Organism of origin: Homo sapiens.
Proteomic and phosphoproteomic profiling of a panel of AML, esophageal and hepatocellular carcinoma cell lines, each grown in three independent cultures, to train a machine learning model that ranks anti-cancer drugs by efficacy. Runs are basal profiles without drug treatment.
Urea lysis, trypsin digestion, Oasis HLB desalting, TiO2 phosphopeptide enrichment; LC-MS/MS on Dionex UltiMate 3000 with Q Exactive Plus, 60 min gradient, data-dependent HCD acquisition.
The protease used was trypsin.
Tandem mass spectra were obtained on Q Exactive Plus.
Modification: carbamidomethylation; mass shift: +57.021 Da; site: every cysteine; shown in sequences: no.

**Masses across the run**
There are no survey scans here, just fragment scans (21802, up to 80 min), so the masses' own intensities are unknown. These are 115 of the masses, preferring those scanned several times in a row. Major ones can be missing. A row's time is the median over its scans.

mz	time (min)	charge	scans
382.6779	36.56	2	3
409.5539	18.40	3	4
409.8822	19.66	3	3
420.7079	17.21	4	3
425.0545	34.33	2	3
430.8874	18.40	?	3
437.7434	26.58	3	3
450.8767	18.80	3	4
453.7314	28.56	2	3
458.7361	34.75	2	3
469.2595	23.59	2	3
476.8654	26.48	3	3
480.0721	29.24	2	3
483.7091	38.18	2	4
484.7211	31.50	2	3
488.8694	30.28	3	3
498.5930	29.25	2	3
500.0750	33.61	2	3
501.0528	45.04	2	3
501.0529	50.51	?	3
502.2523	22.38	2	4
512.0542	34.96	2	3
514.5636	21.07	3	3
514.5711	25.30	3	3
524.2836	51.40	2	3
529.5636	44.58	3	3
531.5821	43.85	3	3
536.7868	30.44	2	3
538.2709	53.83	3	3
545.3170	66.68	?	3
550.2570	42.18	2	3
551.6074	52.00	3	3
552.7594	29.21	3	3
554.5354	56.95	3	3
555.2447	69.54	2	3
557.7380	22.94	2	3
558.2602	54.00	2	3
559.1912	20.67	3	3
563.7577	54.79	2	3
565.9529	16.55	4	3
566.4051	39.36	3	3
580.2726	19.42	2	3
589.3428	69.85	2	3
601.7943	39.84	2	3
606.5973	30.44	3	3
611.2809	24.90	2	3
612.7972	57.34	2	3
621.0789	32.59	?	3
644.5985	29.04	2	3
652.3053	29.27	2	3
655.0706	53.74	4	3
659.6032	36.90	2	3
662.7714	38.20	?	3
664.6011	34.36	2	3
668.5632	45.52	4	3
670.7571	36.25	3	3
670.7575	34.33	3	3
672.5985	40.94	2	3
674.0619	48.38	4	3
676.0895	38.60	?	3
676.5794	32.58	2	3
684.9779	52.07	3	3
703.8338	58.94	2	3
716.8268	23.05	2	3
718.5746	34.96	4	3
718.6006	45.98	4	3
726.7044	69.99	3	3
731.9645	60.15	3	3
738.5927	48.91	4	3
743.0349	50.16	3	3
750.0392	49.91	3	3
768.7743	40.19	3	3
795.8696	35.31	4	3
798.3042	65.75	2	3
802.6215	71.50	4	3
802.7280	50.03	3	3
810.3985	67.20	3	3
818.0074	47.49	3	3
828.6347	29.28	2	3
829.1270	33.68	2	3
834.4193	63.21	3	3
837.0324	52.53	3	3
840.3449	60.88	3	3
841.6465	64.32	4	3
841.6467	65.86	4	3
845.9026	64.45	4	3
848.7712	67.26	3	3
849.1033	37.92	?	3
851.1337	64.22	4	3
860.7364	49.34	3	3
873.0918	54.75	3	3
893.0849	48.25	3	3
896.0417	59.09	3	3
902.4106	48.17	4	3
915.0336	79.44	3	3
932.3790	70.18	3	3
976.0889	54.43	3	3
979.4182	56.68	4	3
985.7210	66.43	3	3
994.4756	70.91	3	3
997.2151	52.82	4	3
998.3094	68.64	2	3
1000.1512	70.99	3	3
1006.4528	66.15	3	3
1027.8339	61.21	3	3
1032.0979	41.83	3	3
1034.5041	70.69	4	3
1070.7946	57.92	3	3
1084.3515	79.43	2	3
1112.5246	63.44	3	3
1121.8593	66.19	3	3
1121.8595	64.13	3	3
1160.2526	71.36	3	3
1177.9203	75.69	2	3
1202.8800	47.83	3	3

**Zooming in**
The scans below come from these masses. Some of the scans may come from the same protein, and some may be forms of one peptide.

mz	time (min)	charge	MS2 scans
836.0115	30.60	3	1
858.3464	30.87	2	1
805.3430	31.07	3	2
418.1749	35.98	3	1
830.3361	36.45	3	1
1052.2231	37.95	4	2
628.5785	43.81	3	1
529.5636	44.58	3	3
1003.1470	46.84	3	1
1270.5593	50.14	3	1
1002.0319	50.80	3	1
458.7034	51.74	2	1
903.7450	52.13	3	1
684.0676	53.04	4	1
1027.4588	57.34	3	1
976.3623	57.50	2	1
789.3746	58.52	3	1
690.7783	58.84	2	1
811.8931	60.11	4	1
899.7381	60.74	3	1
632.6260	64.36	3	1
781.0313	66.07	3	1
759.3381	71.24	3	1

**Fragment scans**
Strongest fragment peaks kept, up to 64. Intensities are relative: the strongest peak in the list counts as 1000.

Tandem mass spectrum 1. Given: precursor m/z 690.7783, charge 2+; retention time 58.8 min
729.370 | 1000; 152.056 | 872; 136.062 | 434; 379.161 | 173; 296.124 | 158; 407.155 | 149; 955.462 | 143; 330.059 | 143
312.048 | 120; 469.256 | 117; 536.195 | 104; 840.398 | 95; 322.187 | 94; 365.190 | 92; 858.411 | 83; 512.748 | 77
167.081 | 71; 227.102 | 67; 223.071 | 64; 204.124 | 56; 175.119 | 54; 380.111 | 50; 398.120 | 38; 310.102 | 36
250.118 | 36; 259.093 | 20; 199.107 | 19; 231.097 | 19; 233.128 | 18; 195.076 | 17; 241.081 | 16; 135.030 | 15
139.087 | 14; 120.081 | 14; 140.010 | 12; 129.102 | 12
Identified fragments: 175.12 (y1); 322.19 (y2); 469.26 (y3); 729.37 (y5); 365.19 (y5 2+); 858.41 (y6); 955.46 (y7); 259.09 (b2); 840.40 (y6-H2O); 512.75 (y8-H3PO4 2+); 241.08 (b2-H2O); 231.10 (a2); 199.11 (PE-CO internal); 227.10 (PE internal); 120.08 (imm. F)
Peptide call: EES(ph)PEPYFFR (0.99)
Protein: Serine/threonine/tyrosine-interacting-like protein 2 (STYXL2, Q5VZP5)

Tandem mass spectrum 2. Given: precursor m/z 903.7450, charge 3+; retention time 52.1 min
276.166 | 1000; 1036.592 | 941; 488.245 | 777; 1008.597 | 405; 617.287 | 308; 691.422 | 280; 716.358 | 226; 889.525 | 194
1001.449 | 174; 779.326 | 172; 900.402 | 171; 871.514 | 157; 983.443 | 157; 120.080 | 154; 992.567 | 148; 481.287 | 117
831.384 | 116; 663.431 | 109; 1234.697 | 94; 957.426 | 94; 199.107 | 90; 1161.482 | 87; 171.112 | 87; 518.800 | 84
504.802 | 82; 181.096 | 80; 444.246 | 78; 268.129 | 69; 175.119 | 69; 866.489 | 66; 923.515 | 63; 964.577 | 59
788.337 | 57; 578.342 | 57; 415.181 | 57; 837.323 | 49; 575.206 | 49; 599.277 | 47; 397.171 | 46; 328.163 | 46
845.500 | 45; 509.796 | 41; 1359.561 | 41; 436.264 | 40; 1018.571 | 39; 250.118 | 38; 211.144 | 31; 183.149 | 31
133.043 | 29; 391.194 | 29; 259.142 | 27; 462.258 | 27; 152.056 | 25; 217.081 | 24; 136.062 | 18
Identified fragments: 175.12 (y1); 276.17 (y2); 391.19 (y3); 488.25 (y4); 617.29 (y5); 716.36 (y6); 831.38 (y7); 837.32 (y14 2+); 171.11 (b2); 481.29 (b5); 578.34 (b6); 691.42 (b7); 889.53 (b9); 1036.59 (b10); 518.80 (b10 2+); 1234.70 (b12); 259.14 (y2-NH3); 599.28 (y5-H2O); 900.40 (y8-H3PO4); 1001.45 (y9-H3PO4); 1161.48 (y10-H3PO4); 788.34 (y14-H3PO4 2+); 871.51 (b9-H2O); 436.26 (b9-H2O 2+); 1018.57 (b10-H2O); 509.80 (b10-H2O 2+); 663.43 (a7); 1008.60 (a10); 181.10 (PT-H2O internal); 183.15 (PL-CO internal); 199.11 (PT internal); 211.14 (PL internal); 217.08 (SE internal); 415.18 (PTSE internal); 120.08 (imm. F); 133.04 (imm. C(cam))
Peptide call: LGPGRPLPTFPTSECTS(ph)DVEPDTR (0.95)
Protein: ATP-dependent RNA helicase DDX54 (DDX54, Q8TDD1)

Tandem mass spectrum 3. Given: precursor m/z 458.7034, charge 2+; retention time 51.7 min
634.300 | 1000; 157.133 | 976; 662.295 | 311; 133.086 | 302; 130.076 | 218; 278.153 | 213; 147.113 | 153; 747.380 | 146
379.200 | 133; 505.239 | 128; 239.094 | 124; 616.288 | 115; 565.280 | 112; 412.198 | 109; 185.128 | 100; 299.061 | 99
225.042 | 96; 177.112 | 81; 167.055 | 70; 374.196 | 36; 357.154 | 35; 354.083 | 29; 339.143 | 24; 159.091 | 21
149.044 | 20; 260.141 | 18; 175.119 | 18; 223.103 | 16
Identified fragments: 147.11 (y1); 278.15 (y2); 379.20 (y3); 565.28 (y4); 185.13 (b2); 260.14 (y2-H2O); 634.30 (y5-H3PO4); 747.38 (y6-H3PO4); 374.20 (y6-H3PO4 2+); 157.13 (a2); 354.08 (S(ph)W internal); 159.09 (imm. W)
Peptide call: AIS(ph)WTMK (0.99)
Protein: SAM domain-containing protein SAMSN-1 (SAMSN1, Q9NSI8)

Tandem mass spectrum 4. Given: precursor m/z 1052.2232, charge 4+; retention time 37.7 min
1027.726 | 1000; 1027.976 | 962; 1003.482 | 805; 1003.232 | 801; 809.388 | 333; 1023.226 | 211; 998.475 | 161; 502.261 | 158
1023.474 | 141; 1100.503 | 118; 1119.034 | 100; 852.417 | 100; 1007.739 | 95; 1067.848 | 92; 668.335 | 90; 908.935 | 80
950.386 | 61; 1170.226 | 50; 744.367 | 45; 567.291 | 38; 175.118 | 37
Identified fragments: 175.12 (y1); 502.26 (y4); 950.39 (y8); 809.39 (b7); 567.29 (b10 2+); 744.37 (b13 2+); 908.94 (b16 2+); 1119.03 (b20 2+); 668.34 (y6-H3PO4); 852.42 (y8-H3PO4); 1027.73 (prec-H3PO4 4+); 1027.98 (prec-H3PO4 4+ 13C)
Peptide call: SPRPQQDPARPQEPTMPPPETPSEGRQPS(ph)PSPS(ph)PTER (0.40); SPRPQQDPARPQEPTMPPPET(ph)PSEGRQPSPSPS(ph)PTER (0.15); SPRPQQDPARPQEPTMPPPETPSEGRQPS(ph)PS(ph)PSPTER (0.10); SPRPQQDPARPQEPTMPPPETPS(ph)EGRQPSPSPS(ph)PTER (0.10)
Same sequence; the site is what is uncertain.
Protein: Protein PML (PML, P29590), if the peptide is right

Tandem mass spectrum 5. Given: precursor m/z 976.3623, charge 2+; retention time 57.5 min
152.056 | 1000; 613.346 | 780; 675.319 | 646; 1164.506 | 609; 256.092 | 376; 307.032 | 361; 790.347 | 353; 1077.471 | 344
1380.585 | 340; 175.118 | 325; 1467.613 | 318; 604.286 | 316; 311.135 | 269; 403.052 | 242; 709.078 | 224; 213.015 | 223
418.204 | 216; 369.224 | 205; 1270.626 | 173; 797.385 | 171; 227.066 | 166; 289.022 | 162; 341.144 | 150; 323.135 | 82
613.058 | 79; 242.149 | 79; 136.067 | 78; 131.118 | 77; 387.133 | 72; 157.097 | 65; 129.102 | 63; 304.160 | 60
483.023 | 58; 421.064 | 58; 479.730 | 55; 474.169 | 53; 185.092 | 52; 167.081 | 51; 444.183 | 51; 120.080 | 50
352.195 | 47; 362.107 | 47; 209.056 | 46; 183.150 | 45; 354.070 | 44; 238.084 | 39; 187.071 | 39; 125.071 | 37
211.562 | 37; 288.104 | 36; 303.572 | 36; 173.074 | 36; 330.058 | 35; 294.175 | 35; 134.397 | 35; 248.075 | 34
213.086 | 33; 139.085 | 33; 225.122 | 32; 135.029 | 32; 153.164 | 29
Identified fragments: 175.12 (y1); 304.16 (y2); 418.20 (y3); 604.29 (y4); 675.32 (y5); 790.35 (y6); 1077.47 (y8); 1164.51 (y9); 1380.59 (y11); 1467.61 (y12); 187.07 (b2); 354.07 (b3); 256.09 (b3-H3PO4); 387.13 (b4-H3PO4); 474.17 (b5-H3PO4)
Peptide call: ADS(ph)MSSESTWDAWNER (0.99)
Protein: Serine/threonine/tyrosine-interacting-like protein 2 (STYXL2, Q5VZP5)

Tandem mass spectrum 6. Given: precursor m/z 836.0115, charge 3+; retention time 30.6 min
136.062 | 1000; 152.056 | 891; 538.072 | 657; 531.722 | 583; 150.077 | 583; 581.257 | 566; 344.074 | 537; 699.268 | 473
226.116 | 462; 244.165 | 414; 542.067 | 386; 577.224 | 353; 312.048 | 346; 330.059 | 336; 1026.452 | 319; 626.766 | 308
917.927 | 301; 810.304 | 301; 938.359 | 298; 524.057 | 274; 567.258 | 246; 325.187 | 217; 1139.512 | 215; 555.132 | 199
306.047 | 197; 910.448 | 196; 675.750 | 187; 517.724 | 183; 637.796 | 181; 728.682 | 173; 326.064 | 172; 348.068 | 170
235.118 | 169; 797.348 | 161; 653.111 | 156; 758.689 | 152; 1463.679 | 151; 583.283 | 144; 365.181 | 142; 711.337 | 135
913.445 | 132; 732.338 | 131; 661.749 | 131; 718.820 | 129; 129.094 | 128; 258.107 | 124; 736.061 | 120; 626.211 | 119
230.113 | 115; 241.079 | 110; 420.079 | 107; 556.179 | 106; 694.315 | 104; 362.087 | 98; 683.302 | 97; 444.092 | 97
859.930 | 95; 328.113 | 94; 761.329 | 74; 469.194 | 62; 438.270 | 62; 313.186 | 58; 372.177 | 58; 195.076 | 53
Identified fragments: 244.17 (y2); 699.27 (y7); 1139.51 (y11); 1463.68 (y14); 732.34 (y14 2+); 917.93 (y17 2+); 258.11 (b2); 313.19 (y3-H3PO4); 810.30 (y8-NH3); 365.18 (y8-H3PO4 2+); 938.36 (y9-NH3); 469.19 (y9-H2O 2+); 241.08 (b2-NH3); 328.11 (b3-NH3); 626.21 (b10-NH3 2+); 675.75 (b11-NH3 2+); 230.11 (a2); 325.19 (PQV internal); 372.18 (PHH internal); 438.27 (PQVL internal)
Peptide call: QESCS(ph)PHHPQVLAQQGSGSS(ph)PK (0.75); QESCS(ph)PHHPQVLAQQGS(ph)GSSPK (0.05)
Same sequence; the site is what is uncertain.
Protein: Zinc finger protein 687 (ZNF687, Q8N1G0), if the peptide is right

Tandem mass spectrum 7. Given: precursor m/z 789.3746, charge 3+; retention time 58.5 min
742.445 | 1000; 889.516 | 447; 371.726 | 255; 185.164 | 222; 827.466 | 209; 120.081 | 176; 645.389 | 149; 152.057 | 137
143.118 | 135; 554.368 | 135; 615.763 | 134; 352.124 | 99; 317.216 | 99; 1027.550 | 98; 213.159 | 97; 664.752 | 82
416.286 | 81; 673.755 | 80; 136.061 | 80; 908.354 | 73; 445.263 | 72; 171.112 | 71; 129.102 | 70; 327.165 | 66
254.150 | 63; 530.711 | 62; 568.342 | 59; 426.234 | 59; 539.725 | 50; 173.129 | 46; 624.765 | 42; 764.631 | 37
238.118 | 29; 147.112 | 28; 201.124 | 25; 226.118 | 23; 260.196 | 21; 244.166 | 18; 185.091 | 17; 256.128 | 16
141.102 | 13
Identified fragments: 147.11 (y1); 260.20 (y2); 317.22 (y3); 416.29 (y4); 244.17 (y5 2+); 645.39 (y7); 742.45 (y8); 371.73 (y8 2+); 889.52 (y9); 445.26 (y9 2+); 171.11 (b2); 352.12 (b3); 129.10 (y1-H2O); 254.15 (b3-H3PO4); 539.73 (b10-H3PO4 2+); 673.76 (b12-H2O 2+); 143.12 (a2); 173.13 (SI-CO internal); 185.09 (PS internal); 201.12 (SI internal); 238.12 (PSA-H2O internal); 256.13 (PSA internal); 327.17 (PSAA internal); 426.23 (PSAAV internal); 120.08 (imm. F)
Peptide call: AVT(ph)PENHESMTSIFPSAAVGLK (0.80); AVTPENHES(ph)MTSIFPSAAVGLK (0.10)
Same sequence; the site is what is uncertain.
Protein: NEDD4-binding protein 2 (N4BP2, Q86UW6)

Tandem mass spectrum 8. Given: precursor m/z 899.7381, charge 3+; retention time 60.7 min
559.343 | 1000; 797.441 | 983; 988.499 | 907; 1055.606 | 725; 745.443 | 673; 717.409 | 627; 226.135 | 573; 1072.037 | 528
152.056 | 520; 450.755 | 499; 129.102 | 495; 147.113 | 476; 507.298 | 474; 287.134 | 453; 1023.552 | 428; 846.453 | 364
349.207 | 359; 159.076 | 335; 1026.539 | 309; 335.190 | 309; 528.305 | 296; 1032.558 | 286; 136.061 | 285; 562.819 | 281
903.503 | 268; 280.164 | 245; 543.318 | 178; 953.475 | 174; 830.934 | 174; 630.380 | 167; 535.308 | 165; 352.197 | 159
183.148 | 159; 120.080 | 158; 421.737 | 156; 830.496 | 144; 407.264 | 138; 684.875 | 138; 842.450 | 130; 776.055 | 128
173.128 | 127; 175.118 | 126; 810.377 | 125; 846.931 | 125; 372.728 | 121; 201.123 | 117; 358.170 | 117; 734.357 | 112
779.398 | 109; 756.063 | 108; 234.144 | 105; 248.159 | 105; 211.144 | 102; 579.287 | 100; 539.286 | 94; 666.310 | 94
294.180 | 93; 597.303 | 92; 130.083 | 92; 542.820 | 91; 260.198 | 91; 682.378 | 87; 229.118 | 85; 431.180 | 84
Identified fragments: 147.11 (y1); 248.16 (y2); 349.21 (y3); 559.34 (y5); 630.38 (y6); 717.41 (y7); 830.50 (y8); 1055.61 (y10); 528.31 (y10 2+); 159.08 (b2); 287.13 (b3); 358.17 (b4); 129.10 (y1-H2O); 562.82 (y11-H3PO4 2+); 684.88 (y13-H3PO4 2+); 597.30 (b7-H3PO4); 120.08 (imm. F)
Peptide call: TGQAGS(ph)LSGS(ph)PKPFS(ph)PQLSAPITTK (0.35); TGQAGSLS(ph)GS(ph)PKPFS(ph)PQLSAPITTK (0.30); TGQAGS(ph)LS(ph)GSPKPFS(ph)PQLSAPITTK (0.30)
Same sequence; the site is what is uncertain.
Protein: MYND-type zinc finger-containing chromatin reader ZMYND8 (ZMYND8, Q9ULU4)

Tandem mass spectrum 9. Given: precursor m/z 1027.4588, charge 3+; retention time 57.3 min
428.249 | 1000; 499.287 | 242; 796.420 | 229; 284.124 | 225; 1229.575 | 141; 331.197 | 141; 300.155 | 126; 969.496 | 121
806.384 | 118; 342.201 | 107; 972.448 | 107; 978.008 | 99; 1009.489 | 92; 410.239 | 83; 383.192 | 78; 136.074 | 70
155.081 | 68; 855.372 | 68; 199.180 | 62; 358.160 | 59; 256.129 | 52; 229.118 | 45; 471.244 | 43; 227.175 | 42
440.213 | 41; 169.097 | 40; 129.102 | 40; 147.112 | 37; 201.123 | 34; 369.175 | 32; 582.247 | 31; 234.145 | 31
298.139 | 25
Identified fragments: 147.11 (y1); 234.15 (y2); 331.20 (y3); 428.25 (y4); 499.29 (y5); 796.42 (y8); 855.37 (y17 2+); 227.18 (b2); 342.20 (b3); 972.45 (b9); 129.10 (y1-H2O); 410.24 (y4-H2O); 1009.49 (y11-H3PO4); 1229.58 (y13-H3PO4); 806.38 (y17-H3PO4 2+); 199.18 (a2); 155.08 (PG internal); 169.10 (PA internal); 201.12 (ID-CO internal); 229.12 (ID internal); 284.12 (PGE internal); 298.14 (PAE internal); 358.16 (DLE internal); 369.18 (PAEA internal); 383.19 (PGEV internal); 440.21 (PGEVG internal); 471.24 (IDLE internal); 136.07 (imm. Y)
Peptide call: LIDLEDSADVGDQPGEVGYSGS(ph)PAEAPPSK (0.65); LIDLEDSADVGDQPGEVGYS(ph)GSPAEAPPSK (0.25)
Same sequence; the site is what is uncertain.
Protein: RalBP1-associated Eps domain-containing protein 1 (REPS1, Q96D71)

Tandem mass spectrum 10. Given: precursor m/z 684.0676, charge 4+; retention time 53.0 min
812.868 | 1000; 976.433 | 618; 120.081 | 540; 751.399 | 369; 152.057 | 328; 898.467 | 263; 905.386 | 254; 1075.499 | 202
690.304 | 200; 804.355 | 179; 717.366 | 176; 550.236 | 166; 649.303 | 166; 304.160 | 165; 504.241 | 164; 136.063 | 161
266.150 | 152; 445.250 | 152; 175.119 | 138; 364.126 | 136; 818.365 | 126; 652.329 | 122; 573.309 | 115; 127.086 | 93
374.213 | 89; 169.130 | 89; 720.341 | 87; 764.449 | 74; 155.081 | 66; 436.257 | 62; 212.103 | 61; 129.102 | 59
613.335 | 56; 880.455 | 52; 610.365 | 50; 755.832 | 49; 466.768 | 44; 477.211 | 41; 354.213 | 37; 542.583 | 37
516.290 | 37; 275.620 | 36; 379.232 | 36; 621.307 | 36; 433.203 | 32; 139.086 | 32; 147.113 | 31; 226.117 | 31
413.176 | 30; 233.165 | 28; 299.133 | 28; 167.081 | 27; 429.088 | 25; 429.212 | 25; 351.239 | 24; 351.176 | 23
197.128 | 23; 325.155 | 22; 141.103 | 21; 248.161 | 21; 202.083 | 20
Identified fragments: 175.12 (y1); 304.16 (y2); 433.20 (y3); 504.24 (y4); 690.30 (y6); 818.37 (y8); 905.39 (y9); 976.43 (y10); 1075.50 (y11); 812.87 (y16 2+); 364.13 (b3); 477.21 (b4); 755.83 (y15-NH3 2+); 804.36 (y16-NH3 2+); 167.08 (b2-H3PO4); 266.15 (b3-H3PO4); 379.23 (b4-H3PO4); 436.26 (b5-H3PO4); 652.33 (b7-H3PO4); 751.40 (b8-H3PO4); 898.47 (b9-H3PO4); 197.13 (PV internal); 202.08 (NS internal); 212.10 (PN internal); 299.13 (PNS internal); 351.18 (NHV internal); 413.18 (PNSN internal); 550.24 (PNSNH internal); 649.30 (PNSNHV internal); 120.08 (imm. F)
Peptide call: S(ph)PVIGSEVFLPNSNHVASGAGEAEER (0.99)
Protein: Protein PML (PML, P29590)

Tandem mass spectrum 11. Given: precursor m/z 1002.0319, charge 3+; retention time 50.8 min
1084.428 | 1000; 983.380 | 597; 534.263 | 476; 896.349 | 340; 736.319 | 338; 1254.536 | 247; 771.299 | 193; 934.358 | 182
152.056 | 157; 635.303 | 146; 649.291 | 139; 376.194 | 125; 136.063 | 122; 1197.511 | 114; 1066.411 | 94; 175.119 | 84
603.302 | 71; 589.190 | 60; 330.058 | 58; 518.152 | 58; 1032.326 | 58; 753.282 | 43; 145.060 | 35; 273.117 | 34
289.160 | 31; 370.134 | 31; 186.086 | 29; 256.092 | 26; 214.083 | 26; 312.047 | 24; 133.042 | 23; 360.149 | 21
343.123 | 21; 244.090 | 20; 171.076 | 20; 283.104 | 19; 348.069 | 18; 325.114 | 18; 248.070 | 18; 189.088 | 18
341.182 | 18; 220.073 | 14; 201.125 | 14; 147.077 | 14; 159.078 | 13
Identified fragments: 175.12 (y1); 289.16 (y2); 376.19 (y3); 534.26 (y5); 649.29 (y6); 736.32 (y7); 896.35 (y8); 983.38 (y9); 1084.43 (y10); 1197.51 (y11); 1254.54 (y12); 934.36 (y18 2+); 159.08 (b2); 360.15 (y7-NH3 2+); 1066.41 (y10-H2O); 256.09 (b3-H2O); 343.12 (b4-H3PO4); 589.19 (b6-H3PO4); 1032.33 (b9-H2O); 145.06 (SG internal); 171.08 (TS-H2O internal); 186.09 (GQ internal); 189.09 (TS internal); 220.07 (SC-CO internal); 248.07 (SC internal); 273.12 (SGQ internal); 133.04 (imm. C(cam))
Peptide call: ASDS(ph)MDSLYSGQSS(ph)SSGITSCSDGTSNR (0.15); ASDS(ph)MDSLYSGQS(ph)SSSGITSCSDGTSNR (0.15); ASDS(ph)MDS(ph)LYSGQSSSSGITSCSDGTSNR (0.10); ASDS(ph)MDSLYSGQSSS(ph)SGITSCSDGTSNR (0.10)
Same sequence; the site is what is uncertain.
Protein: SAM domain-containing protein SAMSN-1 (SAMSN1, Q9NSI8), if the peptide is right

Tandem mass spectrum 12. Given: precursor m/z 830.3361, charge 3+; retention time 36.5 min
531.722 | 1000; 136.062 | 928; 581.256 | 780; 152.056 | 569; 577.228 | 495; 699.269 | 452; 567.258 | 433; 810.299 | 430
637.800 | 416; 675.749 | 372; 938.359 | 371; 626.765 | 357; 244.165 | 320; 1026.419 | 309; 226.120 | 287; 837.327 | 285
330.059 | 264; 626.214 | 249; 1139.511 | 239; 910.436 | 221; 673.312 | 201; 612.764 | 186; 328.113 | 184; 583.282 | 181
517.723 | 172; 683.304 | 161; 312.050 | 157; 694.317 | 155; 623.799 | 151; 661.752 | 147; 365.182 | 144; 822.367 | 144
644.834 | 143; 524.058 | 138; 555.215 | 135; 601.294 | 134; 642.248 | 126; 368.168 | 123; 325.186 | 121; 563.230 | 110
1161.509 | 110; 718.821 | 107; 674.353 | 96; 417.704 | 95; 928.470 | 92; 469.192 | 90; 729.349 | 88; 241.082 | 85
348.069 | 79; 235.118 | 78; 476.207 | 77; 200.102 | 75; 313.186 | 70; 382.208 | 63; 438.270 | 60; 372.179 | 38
Identified fragments: 244.17 (y2); 555.22 (y5); 642.25 (y6); 699.27 (y7); 1026.42 (y10); 1139.51 (y11); 241.08 (b2); 328.11 (b3); 626.21 (b10 2+); 675.75 (b11 2+); 313.19 (y3-H3PO4); 601.29 (y7-H3PO4); 729.35 (y8-H3PO4); 810.30 (y8-NH3); 365.18 (y8-H3PO4 2+); 938.36 (y9-NH3); 469.19 (y9-H2O 2+); 577.23 (b10-H3PO4 2+); 626.77 (b11-H3PO4 2+); 683.30 (b12-H3PO4 2+); 718.82 (b13-H3PO4 2+); 325.19 (PQV internal); 372.18 (PHH internal); 438.27 (PQVL internal)
Peptide call: (pyro)-QESCS(ph)PHHPQVLAQQGSGSS(ph)PK (0.95)
Protein: Zinc finger protein 687 (ZNF687, Q8N1G0)

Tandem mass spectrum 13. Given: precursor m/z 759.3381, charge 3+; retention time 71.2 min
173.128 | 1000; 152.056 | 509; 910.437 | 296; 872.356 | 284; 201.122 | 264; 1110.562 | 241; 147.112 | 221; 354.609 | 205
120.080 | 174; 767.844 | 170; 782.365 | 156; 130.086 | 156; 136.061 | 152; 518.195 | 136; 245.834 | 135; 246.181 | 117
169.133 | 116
Identified fragments: 147.11 (y1); 246.18 (y2); 782.37 (y6); 910.44 (y7); 1110.56 (y9); 201.12 (b2); 130.09 (y1-NH3); 872.36 (b9-H3PO4); 173.13 (a2); 120.08 (imm. F)
Peptide call: SLDSDLS(ph)DGPVTVQEFMEVK (0.45); SLDS(ph)DLSDGPVTVQEFMEVK (0.40)
Same sequence; the site is what is uncertain.
Protein: ARF GTPase-activating protein GIT2 (GIT2, Q14161)

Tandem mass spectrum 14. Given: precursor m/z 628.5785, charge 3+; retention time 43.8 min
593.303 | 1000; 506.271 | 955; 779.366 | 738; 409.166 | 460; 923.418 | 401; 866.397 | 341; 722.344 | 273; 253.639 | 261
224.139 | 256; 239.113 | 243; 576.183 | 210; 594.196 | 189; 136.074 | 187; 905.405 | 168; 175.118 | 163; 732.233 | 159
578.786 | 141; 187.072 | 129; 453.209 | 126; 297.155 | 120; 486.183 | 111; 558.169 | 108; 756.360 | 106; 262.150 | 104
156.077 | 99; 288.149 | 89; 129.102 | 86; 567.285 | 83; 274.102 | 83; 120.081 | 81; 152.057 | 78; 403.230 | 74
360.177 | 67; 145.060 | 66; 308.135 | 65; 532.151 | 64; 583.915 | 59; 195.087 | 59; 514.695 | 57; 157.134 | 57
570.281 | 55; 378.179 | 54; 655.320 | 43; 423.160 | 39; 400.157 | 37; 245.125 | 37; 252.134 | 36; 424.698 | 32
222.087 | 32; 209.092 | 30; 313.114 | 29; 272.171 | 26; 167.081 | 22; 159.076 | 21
Identified fragments: 175.12 (y1); 262.15 (y2); 506.27 (y4); 253.64 (y4 2+); 593.30 (y5); 297.16 (y5 2+); 722.34 (y6); 779.37 (y7); 866.40 (y8); 923.42 (y9); 239.11 (b2); 245.13 (y2-NH3); 288.15 (y5-H2O 2+); 424.70 (y8-H2O 2+); 905.41 (y9-H2O); 453.21 (y9-H2O 2+); 308.14 (b3-H3PO4); 576.18 (b5-H3PO4); 145.06 (GS internal); 159.08 (GE-CO internal); 187.07 (GE internal); 274.10 (SGE internal); 120.08 (imm. F)
Peptide call: THS(ph)TS(ph)SSLGSGESPFSR (0.30); THS(ph)TSSS(ph)LGSGESPFSR (0.25); THS(ph)TSS(ph)SLGSGESPFSR (0.15); THS(ph)T(ph)SSSLGSGESPFSR (0.15)
Same sequence; the site is what is uncertain.
Protein: Protein NDRG3 (NDRG3, Q9UGV2)

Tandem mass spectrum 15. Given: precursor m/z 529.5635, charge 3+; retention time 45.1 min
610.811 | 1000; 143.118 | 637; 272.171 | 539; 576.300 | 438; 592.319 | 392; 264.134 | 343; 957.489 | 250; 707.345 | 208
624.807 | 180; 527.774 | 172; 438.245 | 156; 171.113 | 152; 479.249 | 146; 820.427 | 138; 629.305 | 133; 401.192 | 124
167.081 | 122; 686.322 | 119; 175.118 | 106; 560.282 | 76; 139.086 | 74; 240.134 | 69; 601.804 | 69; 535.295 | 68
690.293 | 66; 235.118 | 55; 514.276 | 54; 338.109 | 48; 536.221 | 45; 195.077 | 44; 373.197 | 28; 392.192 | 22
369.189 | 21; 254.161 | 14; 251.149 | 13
Identified fragments: 175.12 (y1); 272.17 (y2); 536.22 (y4); 690.29 (y6); 171.11 (b2); 338.11 (b3); 254.16 (y2-H2O); 438.25 (y4-H3PO4); 535.30 (y5-H3PO4); 592.32 (y6-H3PO4); 707.35 (y7-H3PO4); 820.43 (y8-H3PO4); 957.49 (y9-H3PO4); 479.25 (y9-H3PO4 2+); 527.77 (y10-H3PO4 2+); 576.30 (y11-H3PO4 2+); 240.13 (b3-H3PO4); 143.12 (a2); 235.12 (PH internal); 251.15 (HL internal); 560.28 (PPHLD internal)
Peptide call: AVS(ph)PPHLDGPPS(ph)PR (0.99)
Protein: Protein PML (PML, P29590)

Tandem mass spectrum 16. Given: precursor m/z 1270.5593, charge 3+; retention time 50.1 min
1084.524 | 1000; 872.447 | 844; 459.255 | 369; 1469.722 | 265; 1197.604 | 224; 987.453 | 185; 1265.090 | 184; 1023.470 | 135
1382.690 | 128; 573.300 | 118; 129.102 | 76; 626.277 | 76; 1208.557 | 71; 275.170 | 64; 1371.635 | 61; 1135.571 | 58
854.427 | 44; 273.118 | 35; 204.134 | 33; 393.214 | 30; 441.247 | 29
Identified fragments: 204.13 (y2); 275.17 (y3); 459.26 (y5); 573.30 (y6); 872.45 (y9); 1084.52 (y11); 1197.60 (y12); 1382.69 (y14); 1469.72 (y15); 393.21 (b3); 1135.57 (b9); 129.10 (y1-H2O); 441.25 (y5-H2O); 854.43 (y9-H2O); 273.12 (SGQ internal); 626.28 (PDPTTN internal)
Peptide call: KYTLENKEEGS(ph)LS(ph)DTEADAVSGQLPDPTTNPSAGK (0.30); KYTLENKEEGS(ph)LSDT(ph)EADAVSGQLPDPTTNPSAGK (0.15); KYTLENKEEGSLS(ph)DT(ph)EADAVSGQLPDPTTNPSAGK (0.15)
Same sequence; the site is what is uncertain.
Protein: Leucine-rich repeat-containing protein 47 (LRRC47, Q8N1G4), if the peptide is right

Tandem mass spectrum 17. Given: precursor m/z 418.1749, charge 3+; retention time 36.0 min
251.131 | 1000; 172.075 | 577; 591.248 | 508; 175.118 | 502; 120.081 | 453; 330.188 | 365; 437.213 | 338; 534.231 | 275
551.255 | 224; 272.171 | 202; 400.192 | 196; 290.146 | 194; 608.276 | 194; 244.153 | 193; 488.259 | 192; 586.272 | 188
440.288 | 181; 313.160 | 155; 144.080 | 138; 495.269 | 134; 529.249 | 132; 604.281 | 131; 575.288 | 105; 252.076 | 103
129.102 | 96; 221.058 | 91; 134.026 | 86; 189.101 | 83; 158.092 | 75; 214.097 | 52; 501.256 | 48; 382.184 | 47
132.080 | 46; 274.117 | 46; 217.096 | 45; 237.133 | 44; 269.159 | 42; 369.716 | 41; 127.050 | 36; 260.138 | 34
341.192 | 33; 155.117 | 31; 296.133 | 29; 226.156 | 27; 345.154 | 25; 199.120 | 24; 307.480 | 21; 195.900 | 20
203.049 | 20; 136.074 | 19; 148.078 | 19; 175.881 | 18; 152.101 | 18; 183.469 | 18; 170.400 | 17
Identified fragments: 175.12 (y1); 290.15 (y2); 437.21 (y3); 551.26 (y4); 608.28 (y5); 158.09 (y1-NH3); 534.23 (y4-NH3); 591.25 (y5-NH3); 313.16 (b3-H3PO4); 400.19 (b4-H3PO4); 604.28 (b6-H3PO4); 120.08 (imm. F)
Peptide call: RSS(ph)SFGNFDR (0.40); RSSS(ph)FGNFDR (0.30); RS(ph)SSFGNFDR (0.25)
Same sequence; the site is what is uncertain.
Protein: SAM domain-containing protein SAMSN-1 (SAMSN1, Q9NSI8)

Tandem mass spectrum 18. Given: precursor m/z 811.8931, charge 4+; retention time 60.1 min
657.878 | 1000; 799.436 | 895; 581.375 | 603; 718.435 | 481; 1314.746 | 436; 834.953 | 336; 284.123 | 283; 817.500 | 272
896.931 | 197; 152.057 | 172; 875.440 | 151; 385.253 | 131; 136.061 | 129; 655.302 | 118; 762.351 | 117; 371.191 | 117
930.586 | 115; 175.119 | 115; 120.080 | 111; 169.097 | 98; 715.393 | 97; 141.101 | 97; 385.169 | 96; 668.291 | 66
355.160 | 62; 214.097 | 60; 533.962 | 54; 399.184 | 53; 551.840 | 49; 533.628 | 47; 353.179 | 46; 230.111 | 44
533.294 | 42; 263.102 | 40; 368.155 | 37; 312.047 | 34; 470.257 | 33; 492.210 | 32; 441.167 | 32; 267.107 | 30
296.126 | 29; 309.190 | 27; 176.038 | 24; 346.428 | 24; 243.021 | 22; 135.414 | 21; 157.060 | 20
Identified fragments: 175.12 (y1); 385.25 (y3); 581.38 (y5); 718.44 (y6); 817.50 (y7); 930.59 (y8); 551.84 (y10 2+); 1314.75 (y12); 657.88 (y12 2+); 715.39 (y13 2+); 799.44 (y15 2+); 533.29 (y15 3+); 834.95 (y16 2+); 157.06 (b2-H3PO4); 141.10 (AP-CO internal); 169.10 (AP internal); 230.11 (QT internal); 263.10 (FD internal); 284.12 (PAD internal); 355.16 (APAD internal); 385.17 (PDTA internal); 492.21 (TQFD internal); 120.08 (imm. F); 533.63 (y15 3+ 13C); 533.96 (y15 3+ 13C2)
Peptide call: SS(ph)SSQTLTQFDSNIAPADPDTAIVHPVPIR (0.25); S(ph)SSSQTLTQFDSNIAPADPDTAIVHPVPIR (0.15); SSSS(ph)QTLTQFDSNIAPADPDTAIVHPVPIR (0.15); SSS(ph)SQTLTQFDSNIAPADPDTAIVHPVPIR (0.10)
Same sequence; the site is what is uncertain.
Protein: RalBP1-associated Eps domain-containing protein 1 (REPS1, Q96D71), if the peptide is right

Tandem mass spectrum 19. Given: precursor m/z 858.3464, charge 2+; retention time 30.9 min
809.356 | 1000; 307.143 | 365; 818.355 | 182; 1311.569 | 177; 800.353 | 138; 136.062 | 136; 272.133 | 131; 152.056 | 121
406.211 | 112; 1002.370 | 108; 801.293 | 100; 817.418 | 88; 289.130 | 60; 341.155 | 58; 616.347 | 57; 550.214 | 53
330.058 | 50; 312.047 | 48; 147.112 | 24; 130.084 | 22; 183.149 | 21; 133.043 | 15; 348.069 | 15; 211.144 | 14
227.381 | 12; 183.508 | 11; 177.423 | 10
Identified fragments: 147.11 (y1); 307.14 (y2); 406.21 (y3); 616.35 (y5); 817.42 (y8); 272.13 (b2); 130.08 (y1-NH3); 289.13 (y2-H2O); 341.16 (b3-H3PO4); 801.29 (b7-H3PO4); 1002.37 (b10-H3PO4); 550.21 (b11-H3PO4 2+); 1311.57 (b13-H3PO4); 809.36 (prec-H3PO4 2+); 183.15 (PL-CO internal); 211.14 (PL internal); 133.04 (imm. C(cam))
Peptide call: RDS(ph)CQGDSGGPLVCK (0.99)
Protein: Tryptase beta-2 (TPSB2, P20231) (or a close relative)

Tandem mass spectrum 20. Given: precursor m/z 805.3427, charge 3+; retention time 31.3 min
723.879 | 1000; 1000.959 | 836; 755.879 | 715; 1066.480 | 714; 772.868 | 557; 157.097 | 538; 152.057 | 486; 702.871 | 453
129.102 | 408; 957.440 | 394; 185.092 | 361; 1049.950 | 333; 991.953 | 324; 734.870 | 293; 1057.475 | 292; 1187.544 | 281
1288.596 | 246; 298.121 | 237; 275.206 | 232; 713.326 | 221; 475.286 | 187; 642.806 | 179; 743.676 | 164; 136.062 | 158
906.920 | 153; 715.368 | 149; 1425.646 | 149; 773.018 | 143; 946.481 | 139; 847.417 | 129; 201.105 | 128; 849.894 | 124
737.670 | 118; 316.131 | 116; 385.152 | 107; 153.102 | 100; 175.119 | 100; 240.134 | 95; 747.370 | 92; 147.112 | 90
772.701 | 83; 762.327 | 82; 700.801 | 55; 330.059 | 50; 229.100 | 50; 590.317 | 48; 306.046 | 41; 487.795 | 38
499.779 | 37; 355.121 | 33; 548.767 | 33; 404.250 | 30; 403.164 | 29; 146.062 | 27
Identified fragments: 147.11 (y1); 275.21 (y2); 404.25 (y3); 475.29 (y4); 590.32 (y5); 847.42 (y7); 946.48 (y8); 762.33 (y13 2+); 1049.95 (y19 2+); 185.09 (b2); 316.13 (b3); 403.16 (b4); 129.10 (y1-H2O); 1187.54 (y11-H3PO4); 1288.60 (y12-H3PO4); 1425.65 (y13-H3PO4); 713.33 (y13-H3PO4 2+); 849.89 (y16-H3PO4 2+); 906.92 (y17-H3PO4 2+); 957.44 (y18-H3PO4 2+); 1000.96 (y19-H3PO4 2+); 1066.48 (y20-H3PO4 2+); 298.12 (b3-H2O); 385.15 (b4-H2O); 157.10 (a2); 201.11 (PM-CO internal); 229.10 (PM internal)
Peptide call: SPMSTNSSVHTGS(ph)DVEQDAEKK (0.90); SPMSTNSSVHT(ph)GSDVEQDAEKK (0.10)
Same sequence; the site is what is uncertain.
Protein: MYND-type zinc finger-containing chromatin reader ZMYND8 (ZMYND8, Q9ULU4)

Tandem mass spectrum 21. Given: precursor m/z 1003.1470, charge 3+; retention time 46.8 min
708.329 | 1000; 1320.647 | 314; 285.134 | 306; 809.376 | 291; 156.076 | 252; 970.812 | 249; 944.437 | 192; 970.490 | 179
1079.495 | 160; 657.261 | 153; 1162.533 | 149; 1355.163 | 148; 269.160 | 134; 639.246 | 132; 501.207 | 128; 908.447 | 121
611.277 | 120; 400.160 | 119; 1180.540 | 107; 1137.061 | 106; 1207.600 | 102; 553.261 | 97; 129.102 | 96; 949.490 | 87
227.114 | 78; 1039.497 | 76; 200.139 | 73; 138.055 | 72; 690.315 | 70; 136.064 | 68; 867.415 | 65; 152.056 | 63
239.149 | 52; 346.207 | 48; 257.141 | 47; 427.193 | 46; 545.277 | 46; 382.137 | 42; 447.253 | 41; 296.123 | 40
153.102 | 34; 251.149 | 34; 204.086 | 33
Identified fragments: 346.21 (y3); 447.25 (y4); 949.49 (y9); 1137.06 (y21 2+); 200.14 (b2); 1079.50 (b20 2+); 129.10 (y1-H2O); 269.16 (b3-H3PO4); 970.49 (prec-H3PO4 3+)
Peptide call: KAS(ph)PEAASTPRDPIDVDLDVSNTTTAQK (0.85)
Protein: a variant or close relative of Protein PML (PML, P29590)

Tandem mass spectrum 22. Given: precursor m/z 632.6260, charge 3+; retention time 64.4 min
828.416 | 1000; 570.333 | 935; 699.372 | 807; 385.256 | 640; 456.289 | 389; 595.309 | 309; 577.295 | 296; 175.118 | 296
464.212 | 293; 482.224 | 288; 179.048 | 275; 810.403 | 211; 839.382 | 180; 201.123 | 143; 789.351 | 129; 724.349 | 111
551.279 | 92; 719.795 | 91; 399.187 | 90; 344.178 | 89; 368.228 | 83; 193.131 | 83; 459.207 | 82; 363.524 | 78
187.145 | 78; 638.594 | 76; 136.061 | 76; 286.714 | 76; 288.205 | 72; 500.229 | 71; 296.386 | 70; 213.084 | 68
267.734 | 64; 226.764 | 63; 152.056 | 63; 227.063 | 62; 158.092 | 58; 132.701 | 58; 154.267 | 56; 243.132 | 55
Identified fragments: 175.12 (y1); 288.21 (y2); 385.26 (y3); 193.13 (y3 2+); 456.29 (y4); 570.33 (y5); 699.37 (y6); 828.42 (y7); 158.09 (y1-NH3); 368.23 (y3-NH3); 810.40 (y7-H2O); 399.19 (b4-H3PO4); 500.23 (b5-H3PO4); 201.12 (SL internal); 243.13 (LE internal); 344.18 (LET internal); 459.21 (TLED internal)
Peptide call: S(ph)SLETLEDIEENAPLR (0.45); SS(ph)LETLEDIEENAPLR (0.40); SSLET(ph)LEDIEENAPLR (0.15)
Same sequence; the site is what is uncertain.
Protein: CDK5 and ABL1 enzyme substrate 1 (CABLES1, Q8TDN4)

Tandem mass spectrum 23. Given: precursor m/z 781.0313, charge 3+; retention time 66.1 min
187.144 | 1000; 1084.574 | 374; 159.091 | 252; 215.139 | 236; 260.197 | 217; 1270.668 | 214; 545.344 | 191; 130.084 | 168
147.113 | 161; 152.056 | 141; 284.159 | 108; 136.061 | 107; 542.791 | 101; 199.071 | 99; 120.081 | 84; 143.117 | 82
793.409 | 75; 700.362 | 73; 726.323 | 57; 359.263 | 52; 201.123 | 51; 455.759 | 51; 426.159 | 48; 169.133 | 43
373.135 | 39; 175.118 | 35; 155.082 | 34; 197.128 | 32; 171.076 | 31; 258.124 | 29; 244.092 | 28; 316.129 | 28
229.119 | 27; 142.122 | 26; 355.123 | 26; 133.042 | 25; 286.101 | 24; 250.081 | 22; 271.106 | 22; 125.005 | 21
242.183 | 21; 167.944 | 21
Identified fragments: 147.11 (y1); 260.20 (y2); 359.26 (y3); 545.34 (y4); 455.76 (y7 2+); 1084.57 (y9); 542.79 (y9 2+); 1270.67 (y11); 700.36 (y12 2+); 793.41 (y13 2+); 215.14 (b2); 130.08 (y1-NH3); 242.18 (y2-H2O); 197.13 (b2-H2O); 284.16 (b3-H3PO4); 187.14 (a2); 201.12 (DI-CO internal); 229.12 (DI internal); 258.12 (AW internal); 316.13 (WE internal); 159.09 (imm. W)
Peptide call: TLS(ph)ESSAWESVSSHDIWVLK (0.50); TLSES(ph)SAWESVSSHDIWVLK (0.25); TLSESS(ph)AWESVSSHDIWVLK (0.20)
Same sequence; the site is what is uncertain.
Protein: Serine/threonine/tyrosine-interacting-like protein 2 (STYXL2, Q5VZP5)

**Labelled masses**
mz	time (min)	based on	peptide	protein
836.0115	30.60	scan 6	QESCS(ph)PHHPQVLAQQGSGSS(ph)PK (uncertain)	ZNF687, if the peptide is right
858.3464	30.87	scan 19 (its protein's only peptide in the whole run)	RDS(ph)CQGDSGGPLVCK	TPSB2 (or a close relative) (rests on one peptide)
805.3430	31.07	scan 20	SPMSTNSSVHTGS(ph)DVEQDAEKK (site uncertain)	ZMYND8
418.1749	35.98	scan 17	RSS(ph)SFGNFDR (site uncertain)	SAMSN1
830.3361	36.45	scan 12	(pyro)-QESCS(ph)PHHPQVLAQQGSGSS(ph)PK	ZNF687
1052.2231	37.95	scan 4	SPRPQQDPARPQEPTMPPPETPSEGRQPS(ph)PSPS(ph)PTER (only a guess)	PML, if the peptide is right
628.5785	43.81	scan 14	THS(ph)TS(ph)SSLGSGESPFSR (site uncertain)	NDRG3
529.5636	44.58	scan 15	AVS(ph)PPHLDGPPS(ph)PR	PML
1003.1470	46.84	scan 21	KAS(ph)PEAASTPRDPIDVDLDVSNTTTAQK	a variant or close relative of PML
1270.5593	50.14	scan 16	KYTLENKEEGS(ph)LS(ph)DTEADAVSGQLPDPTTNPSAGK (only a guess)	LRRC47, if the peptide is right
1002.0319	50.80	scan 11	ASDS(ph)MDSLYSGQSS(ph)SSGITSCSDGTSNR (only a guess)	SAMSN1, if the peptide is right
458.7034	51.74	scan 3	AIS(ph)WTMK	SAMSN1
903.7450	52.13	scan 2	LGPGRPLPTFPTSECTS(ph)DVEPDTR	DDX54
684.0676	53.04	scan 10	S(ph)PVIGSEVFLPNSNHVASGAGEAEER	PML
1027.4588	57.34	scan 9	LIDLEDSADVGDQPGEVGYSGS(ph)PAEAPPSK (site uncertain)	REPS1
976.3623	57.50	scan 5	ADS(ph)MSSESTWDAWNER	STYXL2
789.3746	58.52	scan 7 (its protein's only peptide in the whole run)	AVT(ph)PENHESMTSIFPSAAVGLK (site uncertain)	N4BP2 (rests on one peptide)
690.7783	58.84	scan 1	EES(ph)PEPYFFR	STYXL2
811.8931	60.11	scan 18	SS(ph)SSQTLTQFDSNIAPADPDTAIVHPVPIR (only a guess)	REPS1, if the peptide is right
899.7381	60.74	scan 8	TGQAGS(ph)LSGS(ph)PKPFS(ph)PQLSAPITTK (site uncertain)	ZMYND8
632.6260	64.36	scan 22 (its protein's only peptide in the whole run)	S(ph)SLETLEDIEENAPLR (site uncertain)	CABLES1 (rests on one peptide)
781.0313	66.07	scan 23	TLS(ph)ESSAWESVSSHDIWVLK (site uncertain)	STYXL2
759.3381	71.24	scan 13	SLDSDLS(ph)DGPVTVQEFMEVK (site uncertain)	GIT2

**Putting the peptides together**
- Scans 1, 5 and 23: 3 peptides of Serine/threonine/tyrosine-interacting-like protein 2 (STYXL2, Q5VZP5). These scans cover residues 433-452, 468-483 and 1034-1043 of its 1158 residues.
- Scans 3 and 17: 2 peptides of SAM domain-containing protein SAMSN-1 (SAMSN1, Q9NSI8). These scans cover residues 20-29 and 72-78 of its 373 residues. Scan 11 may belong here too.
- Scans 8 and 20: 2 peptides of MYND-type zinc finger-containing chromatin reader ZMYND8 (ZMYND8, Q9ULU4). These scans cover residues 432-453 and 481-505 of its 1186 residues.
- Scans 10, 15 and 21: 3 peptides of Protein PML (PML, P29590) or of its close relatives. Scan 4 may belong here too.